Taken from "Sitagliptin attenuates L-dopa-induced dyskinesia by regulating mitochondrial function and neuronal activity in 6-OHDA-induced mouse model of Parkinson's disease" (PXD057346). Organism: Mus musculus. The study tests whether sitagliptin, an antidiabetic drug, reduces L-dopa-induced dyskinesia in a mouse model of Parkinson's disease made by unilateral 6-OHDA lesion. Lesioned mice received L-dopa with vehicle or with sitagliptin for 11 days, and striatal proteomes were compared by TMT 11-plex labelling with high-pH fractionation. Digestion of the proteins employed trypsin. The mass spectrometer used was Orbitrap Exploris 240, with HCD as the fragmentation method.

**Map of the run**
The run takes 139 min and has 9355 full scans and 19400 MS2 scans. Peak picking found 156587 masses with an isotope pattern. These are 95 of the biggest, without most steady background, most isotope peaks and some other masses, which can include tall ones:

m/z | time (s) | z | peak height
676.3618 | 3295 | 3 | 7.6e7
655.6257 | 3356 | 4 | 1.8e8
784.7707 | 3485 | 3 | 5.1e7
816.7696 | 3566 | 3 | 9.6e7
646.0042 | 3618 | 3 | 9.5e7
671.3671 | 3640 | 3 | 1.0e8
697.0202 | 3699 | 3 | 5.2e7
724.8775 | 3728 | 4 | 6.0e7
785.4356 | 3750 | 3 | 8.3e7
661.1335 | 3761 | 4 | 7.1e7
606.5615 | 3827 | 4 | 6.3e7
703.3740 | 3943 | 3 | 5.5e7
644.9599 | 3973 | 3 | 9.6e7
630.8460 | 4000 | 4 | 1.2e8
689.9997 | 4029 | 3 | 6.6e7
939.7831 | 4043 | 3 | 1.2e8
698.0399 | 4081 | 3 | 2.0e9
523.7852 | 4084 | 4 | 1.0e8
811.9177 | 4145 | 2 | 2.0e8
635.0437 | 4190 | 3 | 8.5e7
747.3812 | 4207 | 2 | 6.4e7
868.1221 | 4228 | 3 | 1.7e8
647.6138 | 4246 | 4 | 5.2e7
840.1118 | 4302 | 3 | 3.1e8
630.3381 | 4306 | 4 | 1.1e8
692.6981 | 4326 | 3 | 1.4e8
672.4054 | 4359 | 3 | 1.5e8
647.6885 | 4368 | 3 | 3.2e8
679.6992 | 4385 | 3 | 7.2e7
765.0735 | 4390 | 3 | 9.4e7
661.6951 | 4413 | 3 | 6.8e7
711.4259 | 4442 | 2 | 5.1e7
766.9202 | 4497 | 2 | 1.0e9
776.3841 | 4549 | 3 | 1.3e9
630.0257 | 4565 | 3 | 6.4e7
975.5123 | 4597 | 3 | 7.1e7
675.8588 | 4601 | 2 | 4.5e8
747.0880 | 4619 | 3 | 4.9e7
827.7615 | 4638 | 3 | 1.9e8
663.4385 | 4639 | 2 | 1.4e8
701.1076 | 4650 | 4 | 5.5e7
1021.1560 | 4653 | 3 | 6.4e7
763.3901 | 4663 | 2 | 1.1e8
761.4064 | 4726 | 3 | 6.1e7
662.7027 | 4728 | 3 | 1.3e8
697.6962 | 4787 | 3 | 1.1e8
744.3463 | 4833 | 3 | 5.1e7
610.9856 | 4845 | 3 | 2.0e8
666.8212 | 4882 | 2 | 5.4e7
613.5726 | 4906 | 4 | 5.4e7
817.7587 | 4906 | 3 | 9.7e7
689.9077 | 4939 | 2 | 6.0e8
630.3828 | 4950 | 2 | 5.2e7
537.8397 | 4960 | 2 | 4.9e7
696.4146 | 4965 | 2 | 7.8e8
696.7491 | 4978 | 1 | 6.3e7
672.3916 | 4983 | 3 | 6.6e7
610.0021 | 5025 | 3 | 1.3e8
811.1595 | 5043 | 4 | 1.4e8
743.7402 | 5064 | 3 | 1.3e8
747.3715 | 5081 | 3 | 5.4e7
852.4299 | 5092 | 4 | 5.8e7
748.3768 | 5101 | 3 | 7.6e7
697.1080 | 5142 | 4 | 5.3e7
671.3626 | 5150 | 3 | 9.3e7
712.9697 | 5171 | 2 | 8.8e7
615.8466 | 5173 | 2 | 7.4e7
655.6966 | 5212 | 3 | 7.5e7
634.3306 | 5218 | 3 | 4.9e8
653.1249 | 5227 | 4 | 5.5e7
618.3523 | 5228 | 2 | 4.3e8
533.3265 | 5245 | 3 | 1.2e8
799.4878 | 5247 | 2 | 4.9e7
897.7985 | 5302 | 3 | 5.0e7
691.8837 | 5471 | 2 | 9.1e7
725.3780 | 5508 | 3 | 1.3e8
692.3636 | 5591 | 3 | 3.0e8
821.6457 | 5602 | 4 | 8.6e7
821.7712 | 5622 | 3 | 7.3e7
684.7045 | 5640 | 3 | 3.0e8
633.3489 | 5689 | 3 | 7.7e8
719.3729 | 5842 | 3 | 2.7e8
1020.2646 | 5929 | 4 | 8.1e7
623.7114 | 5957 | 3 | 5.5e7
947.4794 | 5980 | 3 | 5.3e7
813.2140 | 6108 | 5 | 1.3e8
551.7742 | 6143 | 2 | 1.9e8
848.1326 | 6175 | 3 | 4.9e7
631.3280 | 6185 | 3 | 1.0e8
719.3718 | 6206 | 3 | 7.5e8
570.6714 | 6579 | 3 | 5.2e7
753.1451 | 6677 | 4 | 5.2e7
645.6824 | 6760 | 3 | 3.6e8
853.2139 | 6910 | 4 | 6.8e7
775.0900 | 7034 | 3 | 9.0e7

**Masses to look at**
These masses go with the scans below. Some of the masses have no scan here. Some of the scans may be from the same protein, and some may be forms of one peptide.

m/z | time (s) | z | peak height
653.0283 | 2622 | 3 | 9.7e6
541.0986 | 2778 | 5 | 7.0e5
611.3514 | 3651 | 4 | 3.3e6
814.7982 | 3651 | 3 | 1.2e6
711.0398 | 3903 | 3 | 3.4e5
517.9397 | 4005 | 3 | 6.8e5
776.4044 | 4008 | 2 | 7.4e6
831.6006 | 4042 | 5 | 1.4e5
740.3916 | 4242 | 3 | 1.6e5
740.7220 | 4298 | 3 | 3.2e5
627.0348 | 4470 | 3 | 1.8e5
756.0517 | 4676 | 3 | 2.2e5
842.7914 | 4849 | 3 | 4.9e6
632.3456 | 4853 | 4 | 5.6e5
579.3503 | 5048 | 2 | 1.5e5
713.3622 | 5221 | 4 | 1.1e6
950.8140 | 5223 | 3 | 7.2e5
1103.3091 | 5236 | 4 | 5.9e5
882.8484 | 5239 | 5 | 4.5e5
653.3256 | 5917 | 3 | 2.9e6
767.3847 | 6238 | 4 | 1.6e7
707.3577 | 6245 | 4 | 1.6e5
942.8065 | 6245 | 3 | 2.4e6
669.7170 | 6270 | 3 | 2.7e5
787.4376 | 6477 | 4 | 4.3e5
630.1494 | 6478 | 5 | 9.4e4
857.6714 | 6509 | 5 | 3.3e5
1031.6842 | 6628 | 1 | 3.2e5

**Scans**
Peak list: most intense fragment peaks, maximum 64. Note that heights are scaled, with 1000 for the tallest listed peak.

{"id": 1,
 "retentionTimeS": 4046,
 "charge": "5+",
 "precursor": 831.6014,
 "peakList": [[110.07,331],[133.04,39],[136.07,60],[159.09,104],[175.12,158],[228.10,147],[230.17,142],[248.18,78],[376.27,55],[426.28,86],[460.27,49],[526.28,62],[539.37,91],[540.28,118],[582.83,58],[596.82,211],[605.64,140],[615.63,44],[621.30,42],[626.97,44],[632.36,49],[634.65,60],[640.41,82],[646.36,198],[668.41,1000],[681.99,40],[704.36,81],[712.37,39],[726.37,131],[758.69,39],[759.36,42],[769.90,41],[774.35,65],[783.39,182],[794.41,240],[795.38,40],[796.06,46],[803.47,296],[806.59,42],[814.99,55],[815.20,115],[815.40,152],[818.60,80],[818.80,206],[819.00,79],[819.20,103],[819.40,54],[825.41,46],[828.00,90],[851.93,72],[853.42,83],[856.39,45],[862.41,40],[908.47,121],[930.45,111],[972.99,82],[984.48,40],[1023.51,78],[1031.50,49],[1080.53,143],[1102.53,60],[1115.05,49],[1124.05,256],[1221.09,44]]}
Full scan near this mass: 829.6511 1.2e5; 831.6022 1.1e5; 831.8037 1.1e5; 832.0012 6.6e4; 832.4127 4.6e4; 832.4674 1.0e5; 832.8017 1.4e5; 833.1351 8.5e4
Putative IDs: {"[+229.1629]-MK[+229.1629]NSC[+57.0215]IVC[+57.0215]NM[+15.9949]GHSNTEIDVTSLRTPELTWER isolated at M+1": "high"}
Ions assigned:
110.07 → immonium H
1124.05 → y_19^2+
794.41 → y_13^2+
596.82 → b_6^2+
818.80 → precursor-CH4SO^5+ 13C
646.36 → b_7^2+
783.39 → b_9^2+
175.12 → y_1
815.40 → y_6-H2O
1080.53 → y_18^2+
230.17 → tag ion
726.37 → b_8^2+
908.47 → y_15^2+
540.28 → b_5^2+
930.45 → y_7
159.09 → immonium W
819.20 → precursor-CH4SO^5+ 13C3
828.00 → precursor-NH3^5+
972.99 → y_16^2+
704.36 → y_5
818.60 → precursor-CH4SO^5+
819.00 → precursor-CH4SO^5+ 13C2
1023.51 → y_17^2+
851.93 → y_14^2+
1115.05 → y_19-H2O^2+
1031.50 → y_8
460.27 → b_4^2+
1221.09 → y_21^2+
759.36 → y_30^5+
795.38 → y_20^3+
133.04 → immonium C(cam)

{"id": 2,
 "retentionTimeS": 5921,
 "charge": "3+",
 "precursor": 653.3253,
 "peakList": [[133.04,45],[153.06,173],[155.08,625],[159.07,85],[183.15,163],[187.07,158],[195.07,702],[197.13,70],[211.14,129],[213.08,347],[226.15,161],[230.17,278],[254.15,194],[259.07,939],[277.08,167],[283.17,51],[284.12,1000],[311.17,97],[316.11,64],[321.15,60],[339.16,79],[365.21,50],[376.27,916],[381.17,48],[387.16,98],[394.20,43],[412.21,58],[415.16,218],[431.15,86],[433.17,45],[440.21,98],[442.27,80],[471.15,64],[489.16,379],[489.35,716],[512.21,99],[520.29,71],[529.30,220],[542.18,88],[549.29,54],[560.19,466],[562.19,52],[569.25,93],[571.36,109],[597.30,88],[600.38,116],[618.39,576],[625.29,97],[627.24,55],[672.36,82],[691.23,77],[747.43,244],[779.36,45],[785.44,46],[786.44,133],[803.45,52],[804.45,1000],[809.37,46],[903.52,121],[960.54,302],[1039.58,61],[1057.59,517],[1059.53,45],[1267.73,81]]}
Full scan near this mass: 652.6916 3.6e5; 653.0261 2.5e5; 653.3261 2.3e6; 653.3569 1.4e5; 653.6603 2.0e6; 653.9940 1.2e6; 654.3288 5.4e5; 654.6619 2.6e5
Putative IDs: {"[+42.0106]-SM[+15.9949]PDAMPLPGVGEELK[+229.1629]": "high"}
Ions assigned:
284.12 → internal PDA
804.45 → y_5
259.07 → b_2-H2O
376.27 → y_1
489.35 → y_2
155.08 → internal PG
618.39 → y_3
1057.59 → y_8
560.19 → b_5
489.16 → b_4
213.08 → b_2-CH4SO
960.54 → y_7
230.17 → tag ion
747.43 → y_4
529.30 → y_8^2+
415.16 → internal PDAM
254.15 → internal PGV
277.08 → b_2
183.15 → internal PL-CO
187.07 → internal DA
786.44 → y_5-H2O
211.14 → internal PL
903.52 → y_6
600.38 → y_3-H2O
512.21 → internal PDAMP
440.21 → internal PGVGE
311.17 → internal PGVG
625.29 → internal PDAMPL
569.25 → internal PGVGEE
542.18 → b_5-H2O
431.15 → internal M[+15.9949]PDA
159.07 → internal DA-CO
1267.73 → y_10
691.23 → b_6
520.29 → y_8-H2O^2+
316.11 → internal GEE
471.15 → b_4-H2O
1039.58 → y_8-H2O
627.24 → b_6-CH4SO
365.21 → y_4-H2O^2+

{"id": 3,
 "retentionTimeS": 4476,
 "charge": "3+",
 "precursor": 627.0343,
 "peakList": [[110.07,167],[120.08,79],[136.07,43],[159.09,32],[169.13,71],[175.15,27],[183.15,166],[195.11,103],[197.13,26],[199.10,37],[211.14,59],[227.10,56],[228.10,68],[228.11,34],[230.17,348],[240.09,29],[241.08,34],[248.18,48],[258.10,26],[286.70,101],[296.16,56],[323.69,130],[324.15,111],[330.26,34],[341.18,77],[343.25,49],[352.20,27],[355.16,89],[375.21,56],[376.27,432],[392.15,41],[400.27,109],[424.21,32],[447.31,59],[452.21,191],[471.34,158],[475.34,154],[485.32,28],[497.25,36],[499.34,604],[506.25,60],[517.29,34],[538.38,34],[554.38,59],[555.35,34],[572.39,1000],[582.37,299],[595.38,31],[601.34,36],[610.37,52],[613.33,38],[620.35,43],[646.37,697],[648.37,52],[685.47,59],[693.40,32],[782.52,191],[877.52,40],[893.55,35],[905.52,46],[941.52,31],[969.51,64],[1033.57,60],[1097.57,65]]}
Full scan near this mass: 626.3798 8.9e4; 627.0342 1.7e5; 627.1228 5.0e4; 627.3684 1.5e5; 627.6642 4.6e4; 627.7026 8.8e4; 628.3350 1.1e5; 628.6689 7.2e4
Putative IDs: {"[+229.1629]-LGVM[+15.9949]PPEQPLPVK[+229.1629]": "high"}
Ions assigned:
572.39 → y_3
646.37 → b_4
499.34 → b_3
376.27 → y_1
230.17 → tag ion
582.37 → b_4-CH4SO
452.21 → internal PPEQ
782.52 → y_5
183.15 → internal PL-CO
471.34 → a_3
475.34 → y_2
324.15 → internal PPE
400.27 → b_2
195.11 → internal PP
286.70 → y_3^2+
355.16 → internal PEQ
169.13 → internal PV-CO
1097.57 → b_8
969.51 → b_7
1033.57 → b_8-CH4SO
211.14 → internal PL
685.47 → y_4
554.38 → y_3-H2O
227.10 → internal PE
343.25 → b_1
905.52 → b_7-CH4SO
199.10 → internal PE-CO
893.55 → y_6-NH3
941.52 → a_7
240.09 → internal EQ-H2O
197.13 → internal PV
258.10 → internal EQ

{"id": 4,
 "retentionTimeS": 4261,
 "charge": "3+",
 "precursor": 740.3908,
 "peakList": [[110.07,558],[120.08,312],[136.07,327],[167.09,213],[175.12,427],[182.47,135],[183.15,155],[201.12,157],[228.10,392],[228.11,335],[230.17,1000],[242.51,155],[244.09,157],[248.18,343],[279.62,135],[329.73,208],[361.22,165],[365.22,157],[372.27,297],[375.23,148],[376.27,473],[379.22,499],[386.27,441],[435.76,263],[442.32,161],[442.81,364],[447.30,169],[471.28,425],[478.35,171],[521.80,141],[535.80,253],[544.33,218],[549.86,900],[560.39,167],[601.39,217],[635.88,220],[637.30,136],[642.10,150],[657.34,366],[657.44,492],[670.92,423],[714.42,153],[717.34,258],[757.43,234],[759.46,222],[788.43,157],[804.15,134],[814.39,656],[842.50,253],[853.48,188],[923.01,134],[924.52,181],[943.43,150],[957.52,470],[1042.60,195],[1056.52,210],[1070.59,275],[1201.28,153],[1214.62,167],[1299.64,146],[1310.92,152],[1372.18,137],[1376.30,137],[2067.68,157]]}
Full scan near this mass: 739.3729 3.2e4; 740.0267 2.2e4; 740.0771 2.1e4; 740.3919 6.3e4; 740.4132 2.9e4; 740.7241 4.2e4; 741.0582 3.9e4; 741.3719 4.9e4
Putative IDs: {"[+229.1629]-REIEIAEQDM[+15.9949]SALISLR": "high"}
Ions assigned:
230.17 → tag ion
379.22 → b_4^2+
957.52 → y_9-CH4SO
175.12 → y_1
471.28 → b_6^2+
657.34 → b_9^2+
1070.59 → b_7
435.76 → b_5^2+
535.80 → b_7^2+
842.50 → y_8-CH4SO
757.43 → b_4
759.46 → y_7
601.39 → y_5
1042.60 → a_7
853.48 → b_5-NH3
924.52 → b_6-NH3
1214.62 → y_11-CH4SO
375.23 → y_3

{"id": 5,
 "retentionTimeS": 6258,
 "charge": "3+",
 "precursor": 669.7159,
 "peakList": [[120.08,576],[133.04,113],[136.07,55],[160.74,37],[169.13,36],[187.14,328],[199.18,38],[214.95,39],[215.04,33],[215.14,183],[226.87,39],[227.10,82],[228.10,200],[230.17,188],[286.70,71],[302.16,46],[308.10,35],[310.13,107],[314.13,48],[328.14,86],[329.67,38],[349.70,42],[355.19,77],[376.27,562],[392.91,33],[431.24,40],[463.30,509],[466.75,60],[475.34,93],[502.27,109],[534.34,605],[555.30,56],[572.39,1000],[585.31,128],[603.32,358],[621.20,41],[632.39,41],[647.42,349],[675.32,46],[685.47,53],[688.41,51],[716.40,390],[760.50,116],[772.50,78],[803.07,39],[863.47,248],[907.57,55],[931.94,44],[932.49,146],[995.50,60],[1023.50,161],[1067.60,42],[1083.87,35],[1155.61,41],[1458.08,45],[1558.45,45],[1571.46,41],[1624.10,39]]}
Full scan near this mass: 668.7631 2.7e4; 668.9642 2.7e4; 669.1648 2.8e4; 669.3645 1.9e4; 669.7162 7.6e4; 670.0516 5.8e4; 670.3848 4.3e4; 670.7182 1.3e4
Putative IDs: {"[+229.1629]-SNATIFC[+57.0215]LVSIPVK[+229.1629]": "fairly high"}
Ions assigned:
572.39 → y_3
120.08 → immonium F
376.27 → y_1
716.40 → b_5
603.32 → b_4
187.14 → internal TI-CO
863.47 → b_6
230.17 → tag ion
215.14 → internal TI
1023.50 → b_7
585.31 → b_4-H2O
133.04 → immonium C(cam)
502.27 → b_3
475.34 → y_2
772.50 → y_5
286.70 → y_3^2+
995.50 → a_7
685.47 → y_4
688.41 → a_5
431.24 → b_2
308.10 → internal FC[+57.0215]

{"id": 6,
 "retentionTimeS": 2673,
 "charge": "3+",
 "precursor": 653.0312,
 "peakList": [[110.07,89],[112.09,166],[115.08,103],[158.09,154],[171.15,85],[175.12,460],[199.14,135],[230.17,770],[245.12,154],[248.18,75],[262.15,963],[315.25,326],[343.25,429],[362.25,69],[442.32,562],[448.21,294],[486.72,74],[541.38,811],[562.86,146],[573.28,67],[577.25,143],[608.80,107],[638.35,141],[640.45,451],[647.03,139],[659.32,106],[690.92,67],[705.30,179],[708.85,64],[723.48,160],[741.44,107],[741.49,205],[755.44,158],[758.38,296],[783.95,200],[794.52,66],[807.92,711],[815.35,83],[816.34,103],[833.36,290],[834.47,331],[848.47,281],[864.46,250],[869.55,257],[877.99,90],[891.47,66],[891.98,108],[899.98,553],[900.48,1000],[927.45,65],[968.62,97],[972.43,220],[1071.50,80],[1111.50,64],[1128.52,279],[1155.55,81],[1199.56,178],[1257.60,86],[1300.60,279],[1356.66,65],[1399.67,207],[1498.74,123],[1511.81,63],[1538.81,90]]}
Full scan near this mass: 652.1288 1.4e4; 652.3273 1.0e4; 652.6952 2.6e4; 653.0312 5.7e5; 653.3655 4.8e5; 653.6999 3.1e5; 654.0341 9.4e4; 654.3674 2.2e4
Putative IDs: {"[+229.1629]-IVVVTAGVRQQEGESR": "high"}
Ions assigned:
262.15 → y_2
541.38 → b_3
230.17 → tag ion
807.92 → y_15^2+
442.32 → b_2
175.12 → y_1
640.45 → b_4
343.25 → b_1
315.25 → a_1
758.38 → y_14^2+
448.21 → y_4
833.36 → y_7
848.47 → b_14^2+
1128.52 → y_10-NH3
1300.60 → y_12-NH3
869.55 → b_7
972.43 → y_8-NH3
1399.67 → y_13-NH3
741.49 → b_5
783.95 → b_13^2+
705.30 → y_6
1199.56 → y_11-NH3
112.09 → immonium R-NH3
723.48 → b_5-H2O
755.44 → b_12^2+
158.09 → y_1-NH3
245.12 → y_2-NH3
562.86 → b_9^2+
577.25 → y_5
647.03 → precursor-H2O^3+
199.14 → internal VV
1498.74 → y_14-NH3
891.98 → b_15^2+
608.80 → y_11^2+
659.32 → y_12^2+
816.34 → y_7-NH3
968.62 → b_8
171.15 → internal VV-CO
815.35 → y_7-H2O
1071.50 → y_9-NH3
486.72 → y_8-NH3^2+
573.28 → y_10^2+
690.92 → b_11^2+
794.52 → b_6-H2O
708.85 → y_13^2+

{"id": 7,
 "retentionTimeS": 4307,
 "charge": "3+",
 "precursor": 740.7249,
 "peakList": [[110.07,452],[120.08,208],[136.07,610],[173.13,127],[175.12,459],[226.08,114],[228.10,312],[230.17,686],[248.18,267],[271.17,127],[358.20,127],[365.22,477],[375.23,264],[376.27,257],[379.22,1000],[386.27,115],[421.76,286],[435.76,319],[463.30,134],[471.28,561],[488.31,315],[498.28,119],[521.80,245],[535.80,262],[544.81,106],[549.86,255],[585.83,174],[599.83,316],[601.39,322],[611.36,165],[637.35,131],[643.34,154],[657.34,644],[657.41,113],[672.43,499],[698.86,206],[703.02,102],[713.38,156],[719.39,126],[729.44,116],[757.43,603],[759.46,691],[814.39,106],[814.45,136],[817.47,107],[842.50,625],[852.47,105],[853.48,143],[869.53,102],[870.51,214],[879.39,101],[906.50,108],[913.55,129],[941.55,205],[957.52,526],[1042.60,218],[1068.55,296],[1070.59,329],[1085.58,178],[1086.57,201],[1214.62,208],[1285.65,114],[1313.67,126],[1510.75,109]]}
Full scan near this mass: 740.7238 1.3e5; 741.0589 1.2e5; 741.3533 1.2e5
Putative IDs: {"[+229.1629]-REIEIAEQDM[+15.9949]SALISLR isolated at M+1": "high"}
Ions assigned:
379.22 → b_4^2+
759.46 → y_7
230.17 → tag ion
657.34 → b_9^2+
842.50 → y_8-CH4SO
757.43 → b_4
471.28 → b_6^2+
957.52 → y_9-CH4SO
672.43 → y_6
175.12 → y_1
1070.59 → b_7
601.39 → y_5
435.76 → b_5^2+
599.83 → b_8^2+
488.31 → y_4
375.23 → y_3
535.80 → b_7^2+
1042.60 → a_7
870.51 → b_5
1214.62 → y_11-CH4SO
941.55 → b_6
1085.58 → y_10-CH4SO
611.36 → b_3-NH3
853.48 → b_5-NH3
913.55 → a_6
271.17 → y_2-NH3
358.20 → y_3-NH3
1313.67 → b_9
498.28 → b_2-NH3
729.44 → a_4
1285.65 → y_12-CH4SO
906.50 → y_8

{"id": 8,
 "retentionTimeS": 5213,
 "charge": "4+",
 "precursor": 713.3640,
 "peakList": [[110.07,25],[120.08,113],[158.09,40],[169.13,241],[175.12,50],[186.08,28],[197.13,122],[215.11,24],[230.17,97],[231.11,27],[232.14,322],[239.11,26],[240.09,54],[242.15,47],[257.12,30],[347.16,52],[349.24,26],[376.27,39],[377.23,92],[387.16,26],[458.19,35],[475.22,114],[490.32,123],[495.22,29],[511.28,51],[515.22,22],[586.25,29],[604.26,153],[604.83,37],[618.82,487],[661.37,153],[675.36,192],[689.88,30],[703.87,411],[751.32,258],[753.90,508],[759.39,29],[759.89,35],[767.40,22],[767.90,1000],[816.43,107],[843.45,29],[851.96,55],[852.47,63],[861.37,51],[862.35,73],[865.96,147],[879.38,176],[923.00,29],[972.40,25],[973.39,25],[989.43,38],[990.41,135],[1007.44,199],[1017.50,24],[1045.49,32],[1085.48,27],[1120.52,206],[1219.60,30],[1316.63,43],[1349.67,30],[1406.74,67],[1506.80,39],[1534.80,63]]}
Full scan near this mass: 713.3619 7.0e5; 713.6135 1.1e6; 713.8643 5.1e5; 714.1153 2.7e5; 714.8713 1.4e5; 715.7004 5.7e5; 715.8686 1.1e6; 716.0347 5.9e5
Putative IDs: {"[+229.1629]-FLPYRDTNLGQPVIQQFEQDGR": "high"}
Ions assigned:
767.90 → b_11^2+
618.82 → b_8^2+
703.87 → b_10^2+
232.14 → y_2
751.32 → y_6
169.13 → internal PV-CO
1120.52 → y_9
1007.44 → y_8
675.36 → b_9^2+
879.38 → y_7
604.26 → y_5
865.96 → b_13^2+
990.41 → y_8-NH3
490.32 → b_2
197.13 → internal PV
475.22 → y_4
120.08 → immonium F
816.43 → b_12^2+
230.17 → tag ion
377.23 → b_1
862.35 → y_7-NH3
1406.74 → b_10
1534.80 → b_11
347.16 → y_3
861.37 → y_7-H2O
511.28 → b_6^2+
175.12 → y_1
242.15 → internal IQ
1316.63 → y_11
158.09 → y_1-NH3
1506.80 → a_11
989.43 → y_8-H2O
458.19 → y_4-NH3
759.89 → b_11-NH3^2+ 13C
257.12 → internal QQ
586.25 → y_5-H2O
495.22 → y_8-H2O^2+
759.39 → b_11-NH3^2+
186.08 → internal GQ
349.24 → a_1
215.11 → y_2-NH3

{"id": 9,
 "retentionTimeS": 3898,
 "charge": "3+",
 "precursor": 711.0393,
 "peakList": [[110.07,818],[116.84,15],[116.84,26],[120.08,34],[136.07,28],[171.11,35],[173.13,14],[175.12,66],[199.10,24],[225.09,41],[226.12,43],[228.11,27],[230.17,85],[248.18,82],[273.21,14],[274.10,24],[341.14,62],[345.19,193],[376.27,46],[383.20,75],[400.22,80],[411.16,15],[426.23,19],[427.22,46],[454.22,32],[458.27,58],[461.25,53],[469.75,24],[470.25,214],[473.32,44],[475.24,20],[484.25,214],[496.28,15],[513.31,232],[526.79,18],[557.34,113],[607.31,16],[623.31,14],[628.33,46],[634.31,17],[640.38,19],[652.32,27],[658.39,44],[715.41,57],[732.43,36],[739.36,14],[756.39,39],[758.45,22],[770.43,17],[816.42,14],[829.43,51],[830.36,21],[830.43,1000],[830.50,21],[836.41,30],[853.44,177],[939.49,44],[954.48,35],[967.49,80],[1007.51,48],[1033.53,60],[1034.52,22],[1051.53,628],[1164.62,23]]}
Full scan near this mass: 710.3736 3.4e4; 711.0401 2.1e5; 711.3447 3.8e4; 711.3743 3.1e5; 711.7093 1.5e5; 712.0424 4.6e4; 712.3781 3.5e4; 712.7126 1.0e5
Putative IDs: {"[+229.1629]-N[+0.9840]LVTGDHIPTPQDLPQR": "high"}
Ions assigned:
830.43 → b_6
110.07 → immonium H
1051.53 → y_9
513.31 → y_4
484.25 → b_7^2+
345.19 → b_1
853.44 → y_7
557.34 → b_3
230.17 → tag ion
967.49 → b_7
400.22 → y_3
383.20 → y_3-NH3
175.12 → y_1
341.14 → internal PQD
1033.53 → y_9-H2O
458.27 → b_2
715.41 → b_5
628.33 → y_5
427.22 → y_7^2+
658.39 → b_4
939.49 → a_7
226.12 → internal PQ
756.39 → y_6
954.48 → y_8
171.11 → internal PT-CO
454.22 → internal PQDL
836.41 → y_7-NH3
652.32 → internal PTPQDL
274.10 → internal TGD
199.10 → internal PT
1164.62 → y_10
1034.52 → y_9-NH3
475.24 → b_7-H2O^2+
640.38 → b_4-H2O
496.28 → y_4-NH3
411.16 → internal TGDH
739.36 → y_6-NH3

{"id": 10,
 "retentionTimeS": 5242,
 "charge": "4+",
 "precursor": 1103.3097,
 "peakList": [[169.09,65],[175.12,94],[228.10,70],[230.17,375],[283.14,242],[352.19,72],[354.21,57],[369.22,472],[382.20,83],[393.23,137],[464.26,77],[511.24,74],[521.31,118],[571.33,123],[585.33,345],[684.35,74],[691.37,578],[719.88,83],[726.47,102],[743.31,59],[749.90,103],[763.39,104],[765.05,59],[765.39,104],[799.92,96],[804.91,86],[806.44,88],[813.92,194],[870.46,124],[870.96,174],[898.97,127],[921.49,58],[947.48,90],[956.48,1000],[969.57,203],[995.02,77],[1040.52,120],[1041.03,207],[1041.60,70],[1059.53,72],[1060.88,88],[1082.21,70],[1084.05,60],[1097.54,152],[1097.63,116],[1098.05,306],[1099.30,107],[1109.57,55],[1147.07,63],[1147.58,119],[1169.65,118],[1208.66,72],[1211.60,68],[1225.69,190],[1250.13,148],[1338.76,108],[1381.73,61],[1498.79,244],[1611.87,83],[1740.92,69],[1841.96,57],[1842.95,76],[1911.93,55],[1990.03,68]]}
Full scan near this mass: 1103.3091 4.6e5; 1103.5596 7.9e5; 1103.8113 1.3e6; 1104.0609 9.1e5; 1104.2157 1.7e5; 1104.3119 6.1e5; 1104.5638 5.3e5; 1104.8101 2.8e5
Putative IDs: {"[+229.1629]-YAGYK[+229.1629]QPDGSTLGDPANVEFTEIC[+57.0215]IQQGWK[+229.1629]PPR": "high"}
Ions assigned:
956.48 → b_14^2+
691.37 → b_8^2+
369.22 → y_3
230.17 → tag ion
585.33 → b_6^2+
1098.05 → b_17^2+ 13C
1498.79 → y_10
283.14 → internal PAN
1041.03 → b_16^2+ 13C
969.57 → y_6
813.92 → b_11^2+
1225.69 → y_8
870.96 → y_12^2+
1097.54 → b_17^2+
1250.13 → y_19^2+
393.23 → b_1
898.97 → b_13^2+
870.46 → b_12^2+
1040.52 → b_16^2+
1147.58 → b_18^2+ 13C
521.31 → b_5^2+
1169.65 → b_6
1097.63 → y_7
1338.76 → y_9
763.39 → b_10^2+
749.90 → y_10^2+
726.47 → y_4
175.12 → y_1
947.48 → b_14-H2O^2+
806.44 → y_11^2+
804.91 → b_11-H2O^2+
1611.87 → y_11
382.20 → internal PANV
719.88 → b_9^2+
464.26 → b_2
995.02 → y_14^2+
1842.95 → y_13 13C
684.35 → b_4
511.24 → internal PANVE
1059.53 → y_15^2+
1208.66 → y_8-NH3
352.19 → y_3-NH3
1041.60 → b_5
1740.92 → y_12
1211.60 → b_19^2+
169.09 → internal PA
1147.07 → b_18^2+
1381.73 → b_8
921.49 → y_13^2+
1841.96 → y_13

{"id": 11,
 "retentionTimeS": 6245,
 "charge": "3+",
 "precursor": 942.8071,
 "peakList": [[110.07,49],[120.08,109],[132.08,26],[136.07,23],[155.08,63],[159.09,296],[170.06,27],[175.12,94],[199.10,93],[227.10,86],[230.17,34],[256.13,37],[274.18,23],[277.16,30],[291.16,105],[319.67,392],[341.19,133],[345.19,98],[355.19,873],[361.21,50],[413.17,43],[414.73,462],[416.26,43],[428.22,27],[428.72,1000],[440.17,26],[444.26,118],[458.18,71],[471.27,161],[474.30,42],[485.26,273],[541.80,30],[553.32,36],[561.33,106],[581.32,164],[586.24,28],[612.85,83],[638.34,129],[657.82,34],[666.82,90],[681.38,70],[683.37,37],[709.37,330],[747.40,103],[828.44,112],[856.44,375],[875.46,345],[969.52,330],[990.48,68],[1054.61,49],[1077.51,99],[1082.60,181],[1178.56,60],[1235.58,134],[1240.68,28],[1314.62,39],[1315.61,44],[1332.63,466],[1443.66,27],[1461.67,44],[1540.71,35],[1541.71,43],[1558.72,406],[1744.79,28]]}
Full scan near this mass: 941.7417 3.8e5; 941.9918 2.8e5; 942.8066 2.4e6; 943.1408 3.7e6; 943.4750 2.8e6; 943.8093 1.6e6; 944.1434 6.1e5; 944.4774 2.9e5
Putative IDs: {"[+229.1629]-DVHGAFLLWPEPGTSDQWSLSVR": "high"}
Ions assigned:
428.72 → b_6^2+
355.19 → b_5^2+
1332.63 → y_12
1558.72 → y_14
319.67 → b_4^2+
856.44 → b_6
875.46 → y_7
969.52 → b_7
709.37 → b_5
159.09 → immonium W
485.26 → b_7^2+
1082.60 → b_8
581.32 → b_3
1235.58 → y_11
638.34 → b_4
444.26 → b_2
828.44 → a_6
120.08 → immonium F
561.33 → y_5
291.16 → b_3^2+
747.40 → y_6
1077.51 → y_9
345.19 → b_1
175.12 → y_1
199.10 → internal PE-CO
666.82 → y_12^2+
227.10 → internal PE
458.18 → internal PGTSD
681.38 → a_5
990.48 → y_8
155.08 → internal PG
1178.56 → y_10
361.21 → y_3
1054.61 → a_8
110.07 → immonium H
1315.61 → y_12-NH3
1461.67 → y_13
413.17 → internal WPE
1541.71 → y_14-NH3
416.26 → a_2
474.30 → y_4
1314.62 → y_12-H2O
683.37 → b_10^2+
256.13 → internal PGT
553.32 → a_3
1540.71 → y_14-H2O
657.82 → y_12-H2O^2+
230.17 → tag ion
541.80 → b_8^2+
586.24 → internal PGTSDQ
1744.79 → y_15
1443.66 → y_13-H2O
274.18 → y_2

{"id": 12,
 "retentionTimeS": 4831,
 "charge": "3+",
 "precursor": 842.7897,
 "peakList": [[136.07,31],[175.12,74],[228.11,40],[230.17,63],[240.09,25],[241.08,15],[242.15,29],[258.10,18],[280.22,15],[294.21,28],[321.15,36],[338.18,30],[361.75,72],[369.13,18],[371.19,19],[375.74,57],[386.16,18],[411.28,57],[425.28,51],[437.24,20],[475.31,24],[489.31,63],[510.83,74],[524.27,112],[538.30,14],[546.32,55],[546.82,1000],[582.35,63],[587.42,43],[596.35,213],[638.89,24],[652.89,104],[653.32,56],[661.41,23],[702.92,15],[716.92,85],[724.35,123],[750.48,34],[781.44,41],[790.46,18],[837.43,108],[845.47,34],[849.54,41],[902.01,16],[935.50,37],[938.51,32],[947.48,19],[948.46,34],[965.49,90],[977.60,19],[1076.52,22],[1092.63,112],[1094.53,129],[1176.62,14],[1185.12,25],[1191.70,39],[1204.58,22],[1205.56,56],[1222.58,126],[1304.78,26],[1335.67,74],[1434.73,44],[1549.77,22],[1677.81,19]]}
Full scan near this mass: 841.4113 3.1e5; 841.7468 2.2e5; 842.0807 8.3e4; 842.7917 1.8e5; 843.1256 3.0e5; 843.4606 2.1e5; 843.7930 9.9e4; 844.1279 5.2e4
Putative IDs: {"[+229.1629]-K[+229.1629]YVQDVLQEQLAESVYR": "high"}
Ions assigned:
546.82 → b_5^2+
596.35 → b_6^2+
1094.53 → y_9
1222.58 → y_10
724.35 → y_6
1092.63 → b_5
524.27 → y_4
837.43 → y_7
652.89 → b_7^2+
965.49 → y_8
716.92 → b_8^2+
1335.67 → y_11
175.12 → y_1
230.17 → tag ion
489.31 → b_4^2+
375.74 → b_2^2+
1205.56 → y_10-NH3
653.32 → y_5
425.28 → b_3^2+
1434.73 → y_12
587.42 → b_1
849.54 → b_3
781.44 → b_9^2+
1191.70 → b_6
321.15 → y_2-NH3
750.48 → b_2
948.46 → y_8-NH3
845.47 → b_10^2+
136.07 → immonium Y
338.18 → y_2
242.15 → internal LQ
294.21 → b_1^2+
1304.78 → b_7
240.09 → internal QE-H2O
1549.77 → y_13
1204.58 → y_10-H2O
1076.52 → y_9-H2O
437.24 → y_3
947.48 → y_8-H2O
977.60 → b_4
1677.81 → y_14
371.19 → internal LQE
258.10 → internal QE
386.16 → internal QEQ
902.01 → b_11^2+
1176.62 → b_16^2+
538.30 → b_5-NH3^2+

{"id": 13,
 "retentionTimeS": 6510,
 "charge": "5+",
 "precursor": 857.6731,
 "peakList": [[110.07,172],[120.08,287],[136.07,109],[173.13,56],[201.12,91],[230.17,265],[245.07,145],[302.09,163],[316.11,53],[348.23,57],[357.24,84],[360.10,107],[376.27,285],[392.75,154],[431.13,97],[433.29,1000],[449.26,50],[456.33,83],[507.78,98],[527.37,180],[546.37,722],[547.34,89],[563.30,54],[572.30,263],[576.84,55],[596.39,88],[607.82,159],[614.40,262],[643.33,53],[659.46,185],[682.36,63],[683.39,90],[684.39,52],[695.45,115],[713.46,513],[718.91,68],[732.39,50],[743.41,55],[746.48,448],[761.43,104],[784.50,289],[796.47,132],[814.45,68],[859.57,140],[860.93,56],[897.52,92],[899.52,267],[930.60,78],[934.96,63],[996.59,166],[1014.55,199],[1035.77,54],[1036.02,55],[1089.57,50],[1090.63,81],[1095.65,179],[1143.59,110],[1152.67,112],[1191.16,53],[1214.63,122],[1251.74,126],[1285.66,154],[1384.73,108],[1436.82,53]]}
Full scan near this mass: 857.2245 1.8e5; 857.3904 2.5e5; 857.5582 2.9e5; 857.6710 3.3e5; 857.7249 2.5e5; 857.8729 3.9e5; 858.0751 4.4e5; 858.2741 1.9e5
Putative IDs: {"[+229.1629]-LIASVADDEAAVPNNK[+229.1629]ITVVGVGQVGM[+15.9949]AC[+57.0215]AISILGK[+229.1629]": "high"}
Ions assigned:
433.29 → y_2
546.37 → y_3
713.46 → b_5
746.48 → y_5
784.50 → b_6
376.27 → y_1
899.52 → b_7
230.17 → tag ion
614.40 → b_4
1014.55 → b_8
659.46 → y_4
527.37 → b_3
302.09 → internal ADD
1285.66 → b_11
245.07 → internal DE
859.57 → y_6
796.47 → internal PNNK[+229.1629]I
1214.63 → b_10
695.45 → b_5-H2O
1143.59 → b_9
1384.73 → b_12
360.10 → internal DDE
431.13 → internal ADDE
897.52 → internal PNNK[+229.1629]IT
201.12 → internal TV
683.39 → internal PNNK[+229.1629]
596.39 → b_4-H2O
456.33 → b_2
1090.63 → y_8
930.60 → y_7
173.13 → internal TV-CO
316.11 → internal DEA

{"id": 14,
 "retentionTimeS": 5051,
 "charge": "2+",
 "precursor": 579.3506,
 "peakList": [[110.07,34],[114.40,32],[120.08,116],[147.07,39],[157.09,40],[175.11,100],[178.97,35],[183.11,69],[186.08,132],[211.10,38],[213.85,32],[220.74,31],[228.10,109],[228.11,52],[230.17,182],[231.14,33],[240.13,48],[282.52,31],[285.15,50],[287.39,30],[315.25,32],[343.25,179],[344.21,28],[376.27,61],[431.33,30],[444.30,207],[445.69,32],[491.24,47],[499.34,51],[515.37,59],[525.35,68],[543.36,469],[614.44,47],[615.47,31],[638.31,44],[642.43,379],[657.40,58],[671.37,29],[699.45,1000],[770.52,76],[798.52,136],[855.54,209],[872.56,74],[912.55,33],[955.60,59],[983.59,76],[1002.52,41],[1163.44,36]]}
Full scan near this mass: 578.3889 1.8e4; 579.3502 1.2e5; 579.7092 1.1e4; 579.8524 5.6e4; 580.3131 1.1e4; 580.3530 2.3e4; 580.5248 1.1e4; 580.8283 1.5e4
Putative IDs: {"[+229.1629]-ITVVGVGQVG": "high"}
Ions assigned:
699.45 → b_5
543.36 → b_3
642.43 → b_4
855.54 → b_7
444.30 → b_2
230.17 → tag ion
343.25 → b_1
798.52 → b_6
186.08 → internal GQ
175.11 → y_2
983.59 → b_8
770.52 → a_6
525.35 → b_3-H2O
515.37 → a_3
955.60 → a_8
285.15 → y_3-H2O
614.44 → a_4
157.09 → y_2-H2O
315.25 → a_1

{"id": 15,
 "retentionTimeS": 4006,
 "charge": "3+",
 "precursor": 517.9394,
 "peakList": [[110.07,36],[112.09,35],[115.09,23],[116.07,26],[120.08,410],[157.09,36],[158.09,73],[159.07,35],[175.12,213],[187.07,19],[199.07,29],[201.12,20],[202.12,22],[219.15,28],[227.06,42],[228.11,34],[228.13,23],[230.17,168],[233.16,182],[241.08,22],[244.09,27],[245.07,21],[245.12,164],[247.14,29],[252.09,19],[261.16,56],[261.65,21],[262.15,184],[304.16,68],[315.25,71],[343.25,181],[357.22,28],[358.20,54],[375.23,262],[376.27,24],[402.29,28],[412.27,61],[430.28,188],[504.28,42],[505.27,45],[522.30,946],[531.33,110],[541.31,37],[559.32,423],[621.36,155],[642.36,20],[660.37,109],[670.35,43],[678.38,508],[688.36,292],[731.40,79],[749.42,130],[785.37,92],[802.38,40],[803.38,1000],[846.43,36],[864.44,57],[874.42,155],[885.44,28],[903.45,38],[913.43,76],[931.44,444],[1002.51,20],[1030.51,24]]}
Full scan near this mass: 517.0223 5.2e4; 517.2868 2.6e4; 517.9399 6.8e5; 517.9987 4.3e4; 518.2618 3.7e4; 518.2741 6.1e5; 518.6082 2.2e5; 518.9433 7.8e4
Putative IDs: {"[+229.1629]-LSEEDAGVFISR": "high"}
Ions assigned:
803.38 → b_5
522.30 → y_4
678.38 → y_6
931.44 → b_7
559.32 → b_3
120.08 → immonium F
688.36 → b_4
375.23 → y_3
175.12 → y_1
430.28 → b_2
262.15 → y_2
233.16 → internal FI-CO
343.25 → b_1
230.17 → tag ion
245.12 → y_2-NH3
621.36 → y_5
874.42 → b_6
749.42 → y_7
531.33 → a_3
660.37 → y_6-H2O
785.37 → b_5-H2O
731.40 → y_7-H2O
913.43 → b_7-H2O
158.09 → y_1-NH3
315.25 → a_1
304.16 → internal GVF
412.27 → b_2-H2O
864.44 → y_8
261.16 → internal FI
358.20 → y_3-NH3
505.27 → y_4-NH3
670.35 → b_4-H2O
504.28 → y_4-H2O
227.06 → internal ED-H2O
903.45 → a_7
541.31 → b_3-H2O
157.09 → internal GV
846.43 → y_8-H2O
112.09 → immonium R-NH3
159.07 → internal DA-CO
247.14 → internal VF
219.15 → internal VF-CO
402.29 → a_2
357.22 → y_3-H2O
244.09 → internal DAG
1030.51 → b_8
228.13 → internal AGV
261.65 → y_4^2+
245.07 → internal ED
201.12 → internal IS
1002.51 → a_8
187.07 → internal DA

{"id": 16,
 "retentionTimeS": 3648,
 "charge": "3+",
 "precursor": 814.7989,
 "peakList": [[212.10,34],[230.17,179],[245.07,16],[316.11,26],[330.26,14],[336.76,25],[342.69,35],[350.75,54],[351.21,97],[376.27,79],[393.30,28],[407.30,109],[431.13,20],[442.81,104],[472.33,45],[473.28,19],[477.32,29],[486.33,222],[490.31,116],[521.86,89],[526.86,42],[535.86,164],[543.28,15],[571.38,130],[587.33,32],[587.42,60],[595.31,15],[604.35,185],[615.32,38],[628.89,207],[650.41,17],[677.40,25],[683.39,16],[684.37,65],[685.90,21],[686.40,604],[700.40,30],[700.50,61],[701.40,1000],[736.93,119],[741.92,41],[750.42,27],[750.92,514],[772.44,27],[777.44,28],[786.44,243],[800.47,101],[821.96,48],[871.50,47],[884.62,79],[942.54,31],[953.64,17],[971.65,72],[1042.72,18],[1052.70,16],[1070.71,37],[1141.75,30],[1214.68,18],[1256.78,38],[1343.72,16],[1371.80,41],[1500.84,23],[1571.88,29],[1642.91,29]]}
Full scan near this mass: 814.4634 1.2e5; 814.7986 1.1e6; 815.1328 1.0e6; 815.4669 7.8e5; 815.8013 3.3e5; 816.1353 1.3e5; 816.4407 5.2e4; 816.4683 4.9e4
Putative IDs: {"[+229.1629]-K[+229.1629]LIASVADDEAAVPNNK[+229.1629]": "high"}
Ions assigned:
701.40 → y_4
686.40 → b_9^2+
750.92 → b_10^2+
786.44 → b_11^2+
486.33 → b_5^2+
628.89 → b_8^2+
604.35 → y_3
230.17 → tag ion
535.86 → b_6^2+
571.38 → b_7^2+
490.31 → y_2
407.30 → b_3^2+
442.81 → b_4^2+
800.47 → y_5
351.21 → y_4^2+
376.27 → y_1
884.62 → b_4
971.65 → b_5
684.37 → y_4-NH3
700.50 → b_2
587.42 → b_1
350.75 → b_2^2+
821.96 → b_12^2+
871.50 → y_6
526.86 → b_6-H2O^2+
1371.80 → b_9
741.92 → b_10-H2O^2+
1256.78 → b_8
1070.71 → b_6
342.69 → y_4-NH3^2+
212.10 → internal PN
587.33 → y_3-NH3
942.54 → y_7
1141.75 → b_7
1571.88 → b_11
1642.91 → b_12
477.32 → b_5-H2O^2+
777.44 → b_11-H2O^2+
316.11 → internal DEA
677.40 → b_9-H2O^2+
1500.84 → b_10
431.13 → internal ADDE
473.28 → y_2-NH3
1042.72 → a_6
953.64 → b_5-H2O
1052.70 → b_6-H2O
683.39 → y_4-H2O
245.07 → internal DE

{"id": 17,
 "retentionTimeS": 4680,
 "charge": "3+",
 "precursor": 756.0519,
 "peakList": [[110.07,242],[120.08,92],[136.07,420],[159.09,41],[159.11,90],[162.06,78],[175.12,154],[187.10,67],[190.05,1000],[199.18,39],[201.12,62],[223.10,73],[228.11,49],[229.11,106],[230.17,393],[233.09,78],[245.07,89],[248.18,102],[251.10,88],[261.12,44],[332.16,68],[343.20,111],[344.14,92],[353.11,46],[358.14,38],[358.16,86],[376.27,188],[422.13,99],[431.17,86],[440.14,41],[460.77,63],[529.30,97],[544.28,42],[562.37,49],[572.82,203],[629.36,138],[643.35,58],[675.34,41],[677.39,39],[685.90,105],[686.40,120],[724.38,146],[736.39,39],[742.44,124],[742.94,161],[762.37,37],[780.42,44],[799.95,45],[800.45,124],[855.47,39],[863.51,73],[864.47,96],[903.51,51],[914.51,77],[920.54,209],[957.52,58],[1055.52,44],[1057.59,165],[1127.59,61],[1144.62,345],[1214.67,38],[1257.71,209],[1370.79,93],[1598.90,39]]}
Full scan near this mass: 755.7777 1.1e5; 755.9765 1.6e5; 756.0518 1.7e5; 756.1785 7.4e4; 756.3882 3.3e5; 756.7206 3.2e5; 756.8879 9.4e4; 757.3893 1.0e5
Putative IDs: {"[+42.0106]-M[+15.9949]YSVEDLLISHGYK[+229.1629]PAR": "high"}
Ions assigned:
190.05 → b_1
136.07 → immonium Y
230.17 → tag ion
1144.62 → y_8
110.07 → immonium H
1257.71 → y_9
920.54 → y_6
572.82 → y_8^2+
1057.59 → y_7
742.94 → y_11^2+ 13C
175.12 → y_1
629.36 → y_9^2+
742.44 → y_11^2+
686.40 → y_10^2+ 13C
343.20 → y_3
229.11 → internal VE
685.90 → y_10^2+
422.13 → b_3-H2O
529.30 → y_7^2+
864.47 → y_13^2+
1370.79 → y_10
344.14 → internal VED
159.11 → internal SV-CO
245.07 → internal ED
251.10 → internal YS
358.16 → internal EDL
431.17 → internal SVED
162.06 → a_1
233.09 → internal YS-H2O
223.10 → internal YS-CO
863.51 → y_5
187.10 → internal SV
460.77 → y_6^2+
201.12 → internal IS
1127.59 → y_8-NH3
957.52 → y_15^2+
903.51 → y_6-NH3
353.11 → b_2
799.95 → y_12^2+
440.14 → b_3
1598.90 → y_12
855.47 → y_13-H2O^2+
677.39 → y_10-NH3^2+

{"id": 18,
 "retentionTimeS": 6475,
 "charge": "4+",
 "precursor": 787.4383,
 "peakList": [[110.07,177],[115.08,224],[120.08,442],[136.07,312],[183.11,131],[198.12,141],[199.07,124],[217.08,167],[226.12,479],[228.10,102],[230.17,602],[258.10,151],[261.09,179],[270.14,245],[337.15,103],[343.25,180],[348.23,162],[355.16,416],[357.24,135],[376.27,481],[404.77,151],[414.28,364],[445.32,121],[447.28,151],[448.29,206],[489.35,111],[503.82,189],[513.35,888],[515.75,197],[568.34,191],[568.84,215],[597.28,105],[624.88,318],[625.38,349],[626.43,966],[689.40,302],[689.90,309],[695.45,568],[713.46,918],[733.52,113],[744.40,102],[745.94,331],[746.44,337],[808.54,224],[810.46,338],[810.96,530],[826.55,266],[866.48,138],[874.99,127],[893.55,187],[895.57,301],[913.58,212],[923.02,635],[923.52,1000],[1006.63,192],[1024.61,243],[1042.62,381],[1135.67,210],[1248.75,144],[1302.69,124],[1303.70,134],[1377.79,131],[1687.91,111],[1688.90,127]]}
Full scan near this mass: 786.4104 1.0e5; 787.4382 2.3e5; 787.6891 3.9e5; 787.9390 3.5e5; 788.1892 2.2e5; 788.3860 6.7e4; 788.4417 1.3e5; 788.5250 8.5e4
Putative IDs: {"[+229.1629]-IAVLSLSEMEPQELELELC[+57.0215]K[+229.1629]K[+229.1629]": "high"}
Ions assigned:
923.52 → y_11^2+ 13C
626.43 → b_4
713.46 → b_5
513.35 → b_3
923.02 → y_11^2+
230.17 → tag ion
695.45 → b_5-H2O
810.96 → y_9^2+ 13C
376.27 → y_1
226.12 → internal PQ
355.16 → internal EPQ
1042.62 → b_8
414.28 → b_2
625.38 → y_6^2+ 13C
810.46 → y_9^2+
746.44 → y_8^2+ 13C
745.94 → y_8^2+
624.88 → y_6^2+
689.90 → y_7^2+ 13C
689.40 → y_7^2+
895.57 → b_7-H2O
826.55 → b_6
1024.61 → b_8-H2O
808.54 → b_6-H2O
568.84 → y_5^2+ 13C
913.58 → b_7
1135.67 → y_5
1006.63 → y_4
568.34 → y_5^2+
503.82 → y_4^2+
893.55 → y_3
343.25 → b_1
261.09 → internal EM
217.08 → internal SE
258.10 → internal QE
447.28 → y_3^2+
1248.75 → y_6
198.12 → internal PQ-CO
1303.70 → b_10 13C
1377.79 → y_7
199.07 → internal SE-H2O
1302.69 → b_10
733.52 → y_2
597.28 → internal PQELE
337.15 → internal EPQ-H2O

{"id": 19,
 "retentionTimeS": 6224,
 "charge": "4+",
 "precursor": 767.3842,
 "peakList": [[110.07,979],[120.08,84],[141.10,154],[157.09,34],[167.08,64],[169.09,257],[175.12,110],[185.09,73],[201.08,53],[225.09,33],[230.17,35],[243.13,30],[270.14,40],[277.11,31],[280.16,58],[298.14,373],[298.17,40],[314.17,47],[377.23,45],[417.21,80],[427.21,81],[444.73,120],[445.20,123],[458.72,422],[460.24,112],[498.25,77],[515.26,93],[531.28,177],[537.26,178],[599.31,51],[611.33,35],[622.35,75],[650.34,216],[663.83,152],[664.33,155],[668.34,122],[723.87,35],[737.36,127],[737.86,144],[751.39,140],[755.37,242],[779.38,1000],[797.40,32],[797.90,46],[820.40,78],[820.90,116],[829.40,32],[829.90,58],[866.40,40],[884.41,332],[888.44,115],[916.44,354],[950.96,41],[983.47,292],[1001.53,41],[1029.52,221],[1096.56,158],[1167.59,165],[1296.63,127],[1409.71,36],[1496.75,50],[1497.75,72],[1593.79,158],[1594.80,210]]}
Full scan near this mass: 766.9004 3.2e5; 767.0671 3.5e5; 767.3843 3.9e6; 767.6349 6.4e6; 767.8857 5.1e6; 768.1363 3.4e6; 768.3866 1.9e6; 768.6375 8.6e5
Putative IDs: {"[+229.1629]-FC[+57.0215]LEHLPAEFPSLEALVESHAGVER": "high"}
Ions assigned:
779.38 → b_4
110.07 → immonium H
458.72 → b_5^2+
298.14 → internal PAE
916.44 → b_5
884.41 → y_8
983.47 → y_9
169.09 → internal PA
755.37 → y_7
1029.52 → b_6
650.34 → b_3
1594.80 → y_15 13C
537.26 → b_2
531.28 → y_5
1167.59 → y_11
1096.56 → y_10
1593.79 → y_15
664.33 → b_9^2+ 13C
141.10 → internal PA-CO
663.83 → b_9^2+
737.86 → b_10^2+ 13C
751.39 → a_4
737.36 → b_10^2+
1296.63 → y_12
445.20 → internal PAEF
668.34 → y_6
820.90 → b_12-H2O^2+ 13C
888.44 → a_5
460.24 → y_4
175.12 → y_1
515.26 → b_6^2+
120.08 → immonium F
427.21 → internal PSLE
820.40 → b_12-H2O^2+
498.25 → internal PSLEA
622.35 → a_3
185.09 → internal PS
1497.75 → y_14 13C
167.08 → internal PS-H2O
280.16 → internal PSL-H2O
829.90 → b_12^2+ 13C
201.08 → internal AE
599.31 → b_8^2+
1496.75 → y_14
314.17 → internal LEA
797.90 → y_15^2+ 13C
377.23 → b_1
1001.53 → a_6
298.17 → internal PSL
866.40 → y_8-H2O
1409.71 → y_13
230.17 → tag ion
611.33 → internal PSLEAL
157.09 → internal GV
225.09 → internal SH
829.40 → b_12^2+
797.40 → y_15^2+
277.11 → internal EF
243.13 → internal LE

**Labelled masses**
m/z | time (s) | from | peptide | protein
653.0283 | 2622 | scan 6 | [+229.1629]-IVVVTAGVRQQEGESR | Ldhb
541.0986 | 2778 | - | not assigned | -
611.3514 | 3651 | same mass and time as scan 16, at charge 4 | [+229.1629]-K[+229.1629]LIASVADDEAAVPNNK[+229.1629] | Ldhb
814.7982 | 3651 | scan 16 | [+229.1629]-K[+229.1629]LIASVADDEAAVPNNK[+229.1629] | Ldhb
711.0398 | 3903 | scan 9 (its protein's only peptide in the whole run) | [+229.1629]-N[+0.9840]LVTGDHIPTPQDLPQR | Ensa (rests on one peptide)
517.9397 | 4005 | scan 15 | [+229.1629]-LSEEDAGVFISR | Nos1
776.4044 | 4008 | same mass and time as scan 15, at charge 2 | [+229.1629]-LSEEDAGVFISR | Nos1
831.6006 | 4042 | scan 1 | [+229.1629]-MK[+229.1629]NSC[+57.0215]IVC[+57.0215]NM[+15.9949]GHSNTEIDVTSLRTPELTWER isolated at M+1 | Ahcyl1
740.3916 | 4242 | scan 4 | [+229.1629]-REIEIAEQDM[+15.9949]SALISLR | Ahcyl1
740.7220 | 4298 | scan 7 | [+229.1629]-REIEIAEQDM[+15.9949]SALISLR isolated at M+1 | Ahcyl1
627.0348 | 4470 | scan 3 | [+229.1629]-LGVM[+15.9949]PPEQPLPVK[+229.1629] | Inpp5f
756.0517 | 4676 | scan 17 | [+42.0106]-M[+15.9949]YSVEDLLISHGYK[+229.1629]PAR | Jcad
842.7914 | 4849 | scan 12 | [+229.1629]-K[+229.1629]YVQDVLQEQLAESVYR | Nos1
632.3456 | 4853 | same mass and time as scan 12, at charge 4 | [+229.1629]-K[+229.1629]YVQDVLQEQLAESVYR | Nos1
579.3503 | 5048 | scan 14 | [+229.1629]-ITVVGVGQVG | Ldhb
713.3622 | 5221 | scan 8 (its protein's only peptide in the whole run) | [+229.1629]-FLPYRDTNLGQPVIQQFEQDGR | F3 (rests on one peptide)
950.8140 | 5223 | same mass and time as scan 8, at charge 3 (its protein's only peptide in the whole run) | [+229.1629]-FLPYRDTNLGQPVIQQFEQDGR | F3 (rests on one peptide)
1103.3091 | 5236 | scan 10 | [+229.1629]-YAGYK[+229.1629]QPDGSTLGDPANVEFTEIC[+57.0215]IQQGWK[+229.1629]PPR | Nos1
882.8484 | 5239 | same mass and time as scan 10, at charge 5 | [+229.1629]-YAGYK[+229.1629]QPDGSTLGDPANVEFTEIC[+57.0215]IQQGWK[+229.1629]PPR | Nos1
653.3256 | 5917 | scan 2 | [+42.0106]-SM[+15.9949]PDAMPLPGVGEELK[+229.1629] | Ahcyl1
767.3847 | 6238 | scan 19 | [+229.1629]-FC[+57.0215]LEHLPAEFPSLEALVESHAGVER | Sh2d5
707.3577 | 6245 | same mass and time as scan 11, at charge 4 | [+229.1629]-DVHGAFLLWPEPGTSDQWSLSVR | Sh2d5
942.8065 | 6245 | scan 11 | [+229.1629]-DVHGAFLLWPEPGTSDQWSLSVR | Sh2d5
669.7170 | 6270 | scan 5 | [+229.1629]-SNATIFC[+57.0215]LVSIPVK[+229.1629] | Jcad
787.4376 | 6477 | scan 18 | [+229.1629]-IAVLSLSEMEPQELELELC[+57.0215]K[+229.1629]K[+229.1629] | Inpp5f
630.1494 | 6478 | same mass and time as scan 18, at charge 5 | [+229.1629]-IAVLSLSEMEPQELELELC[+57.0215]K[+229.1629]K[+229.1629] | Inpp5f
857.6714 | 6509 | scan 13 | [+229.1629]-LIASVADDEAAVPNNK[+229.1629]ITVVGVGQVGM[+15.9949]AC[+57.0215]AISILGK[+229.1629] | Ldhb
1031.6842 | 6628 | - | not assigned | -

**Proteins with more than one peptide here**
- Scans 1, 2, 4 and 7: 3 peptides of S-adenosylhomocysteine hydrolase-like protein 1 (Ahcyl1, Q80SW1). These scans cover residues 2-17, 118-134 and 388-418 of its 530 residues.
- Scans 3 and 18: 2 peptides of Phosphatidylinositide phosphatase SAC2 (Inpp5f, Q8CDA1). These scans cover residues 89-109 and 484-496 of its 1132 residues.
- Scans 5 and 17: 2 peptides of Junctional cadherin 5-associated protein (Jcad, Q5DTX6). These scans cover residues 1-17 and 575-588 of its 1320 residues.
- Scans 6, 13, 14 and 16: 4 peptides of L-lactate dehydrogenase B chain (Ldhb, P16125). These scans cover residues 7-43 and 92-107 of its 334 residues.
- Scans 10, 12 and 15: 3 peptides of Nitric oxide synthase 1 (Nos1, Q9Z0J4). These scans cover residues 482-514, 1321-1337 and 1372-1383 of its 1429 residues.
- Scans 11 and 19: 2 peptides of SH2 domain-containing protein 5 (Sh2d5, Q8JZW5). These scans cover residues 319-341 and 359-383 of its 429 residues.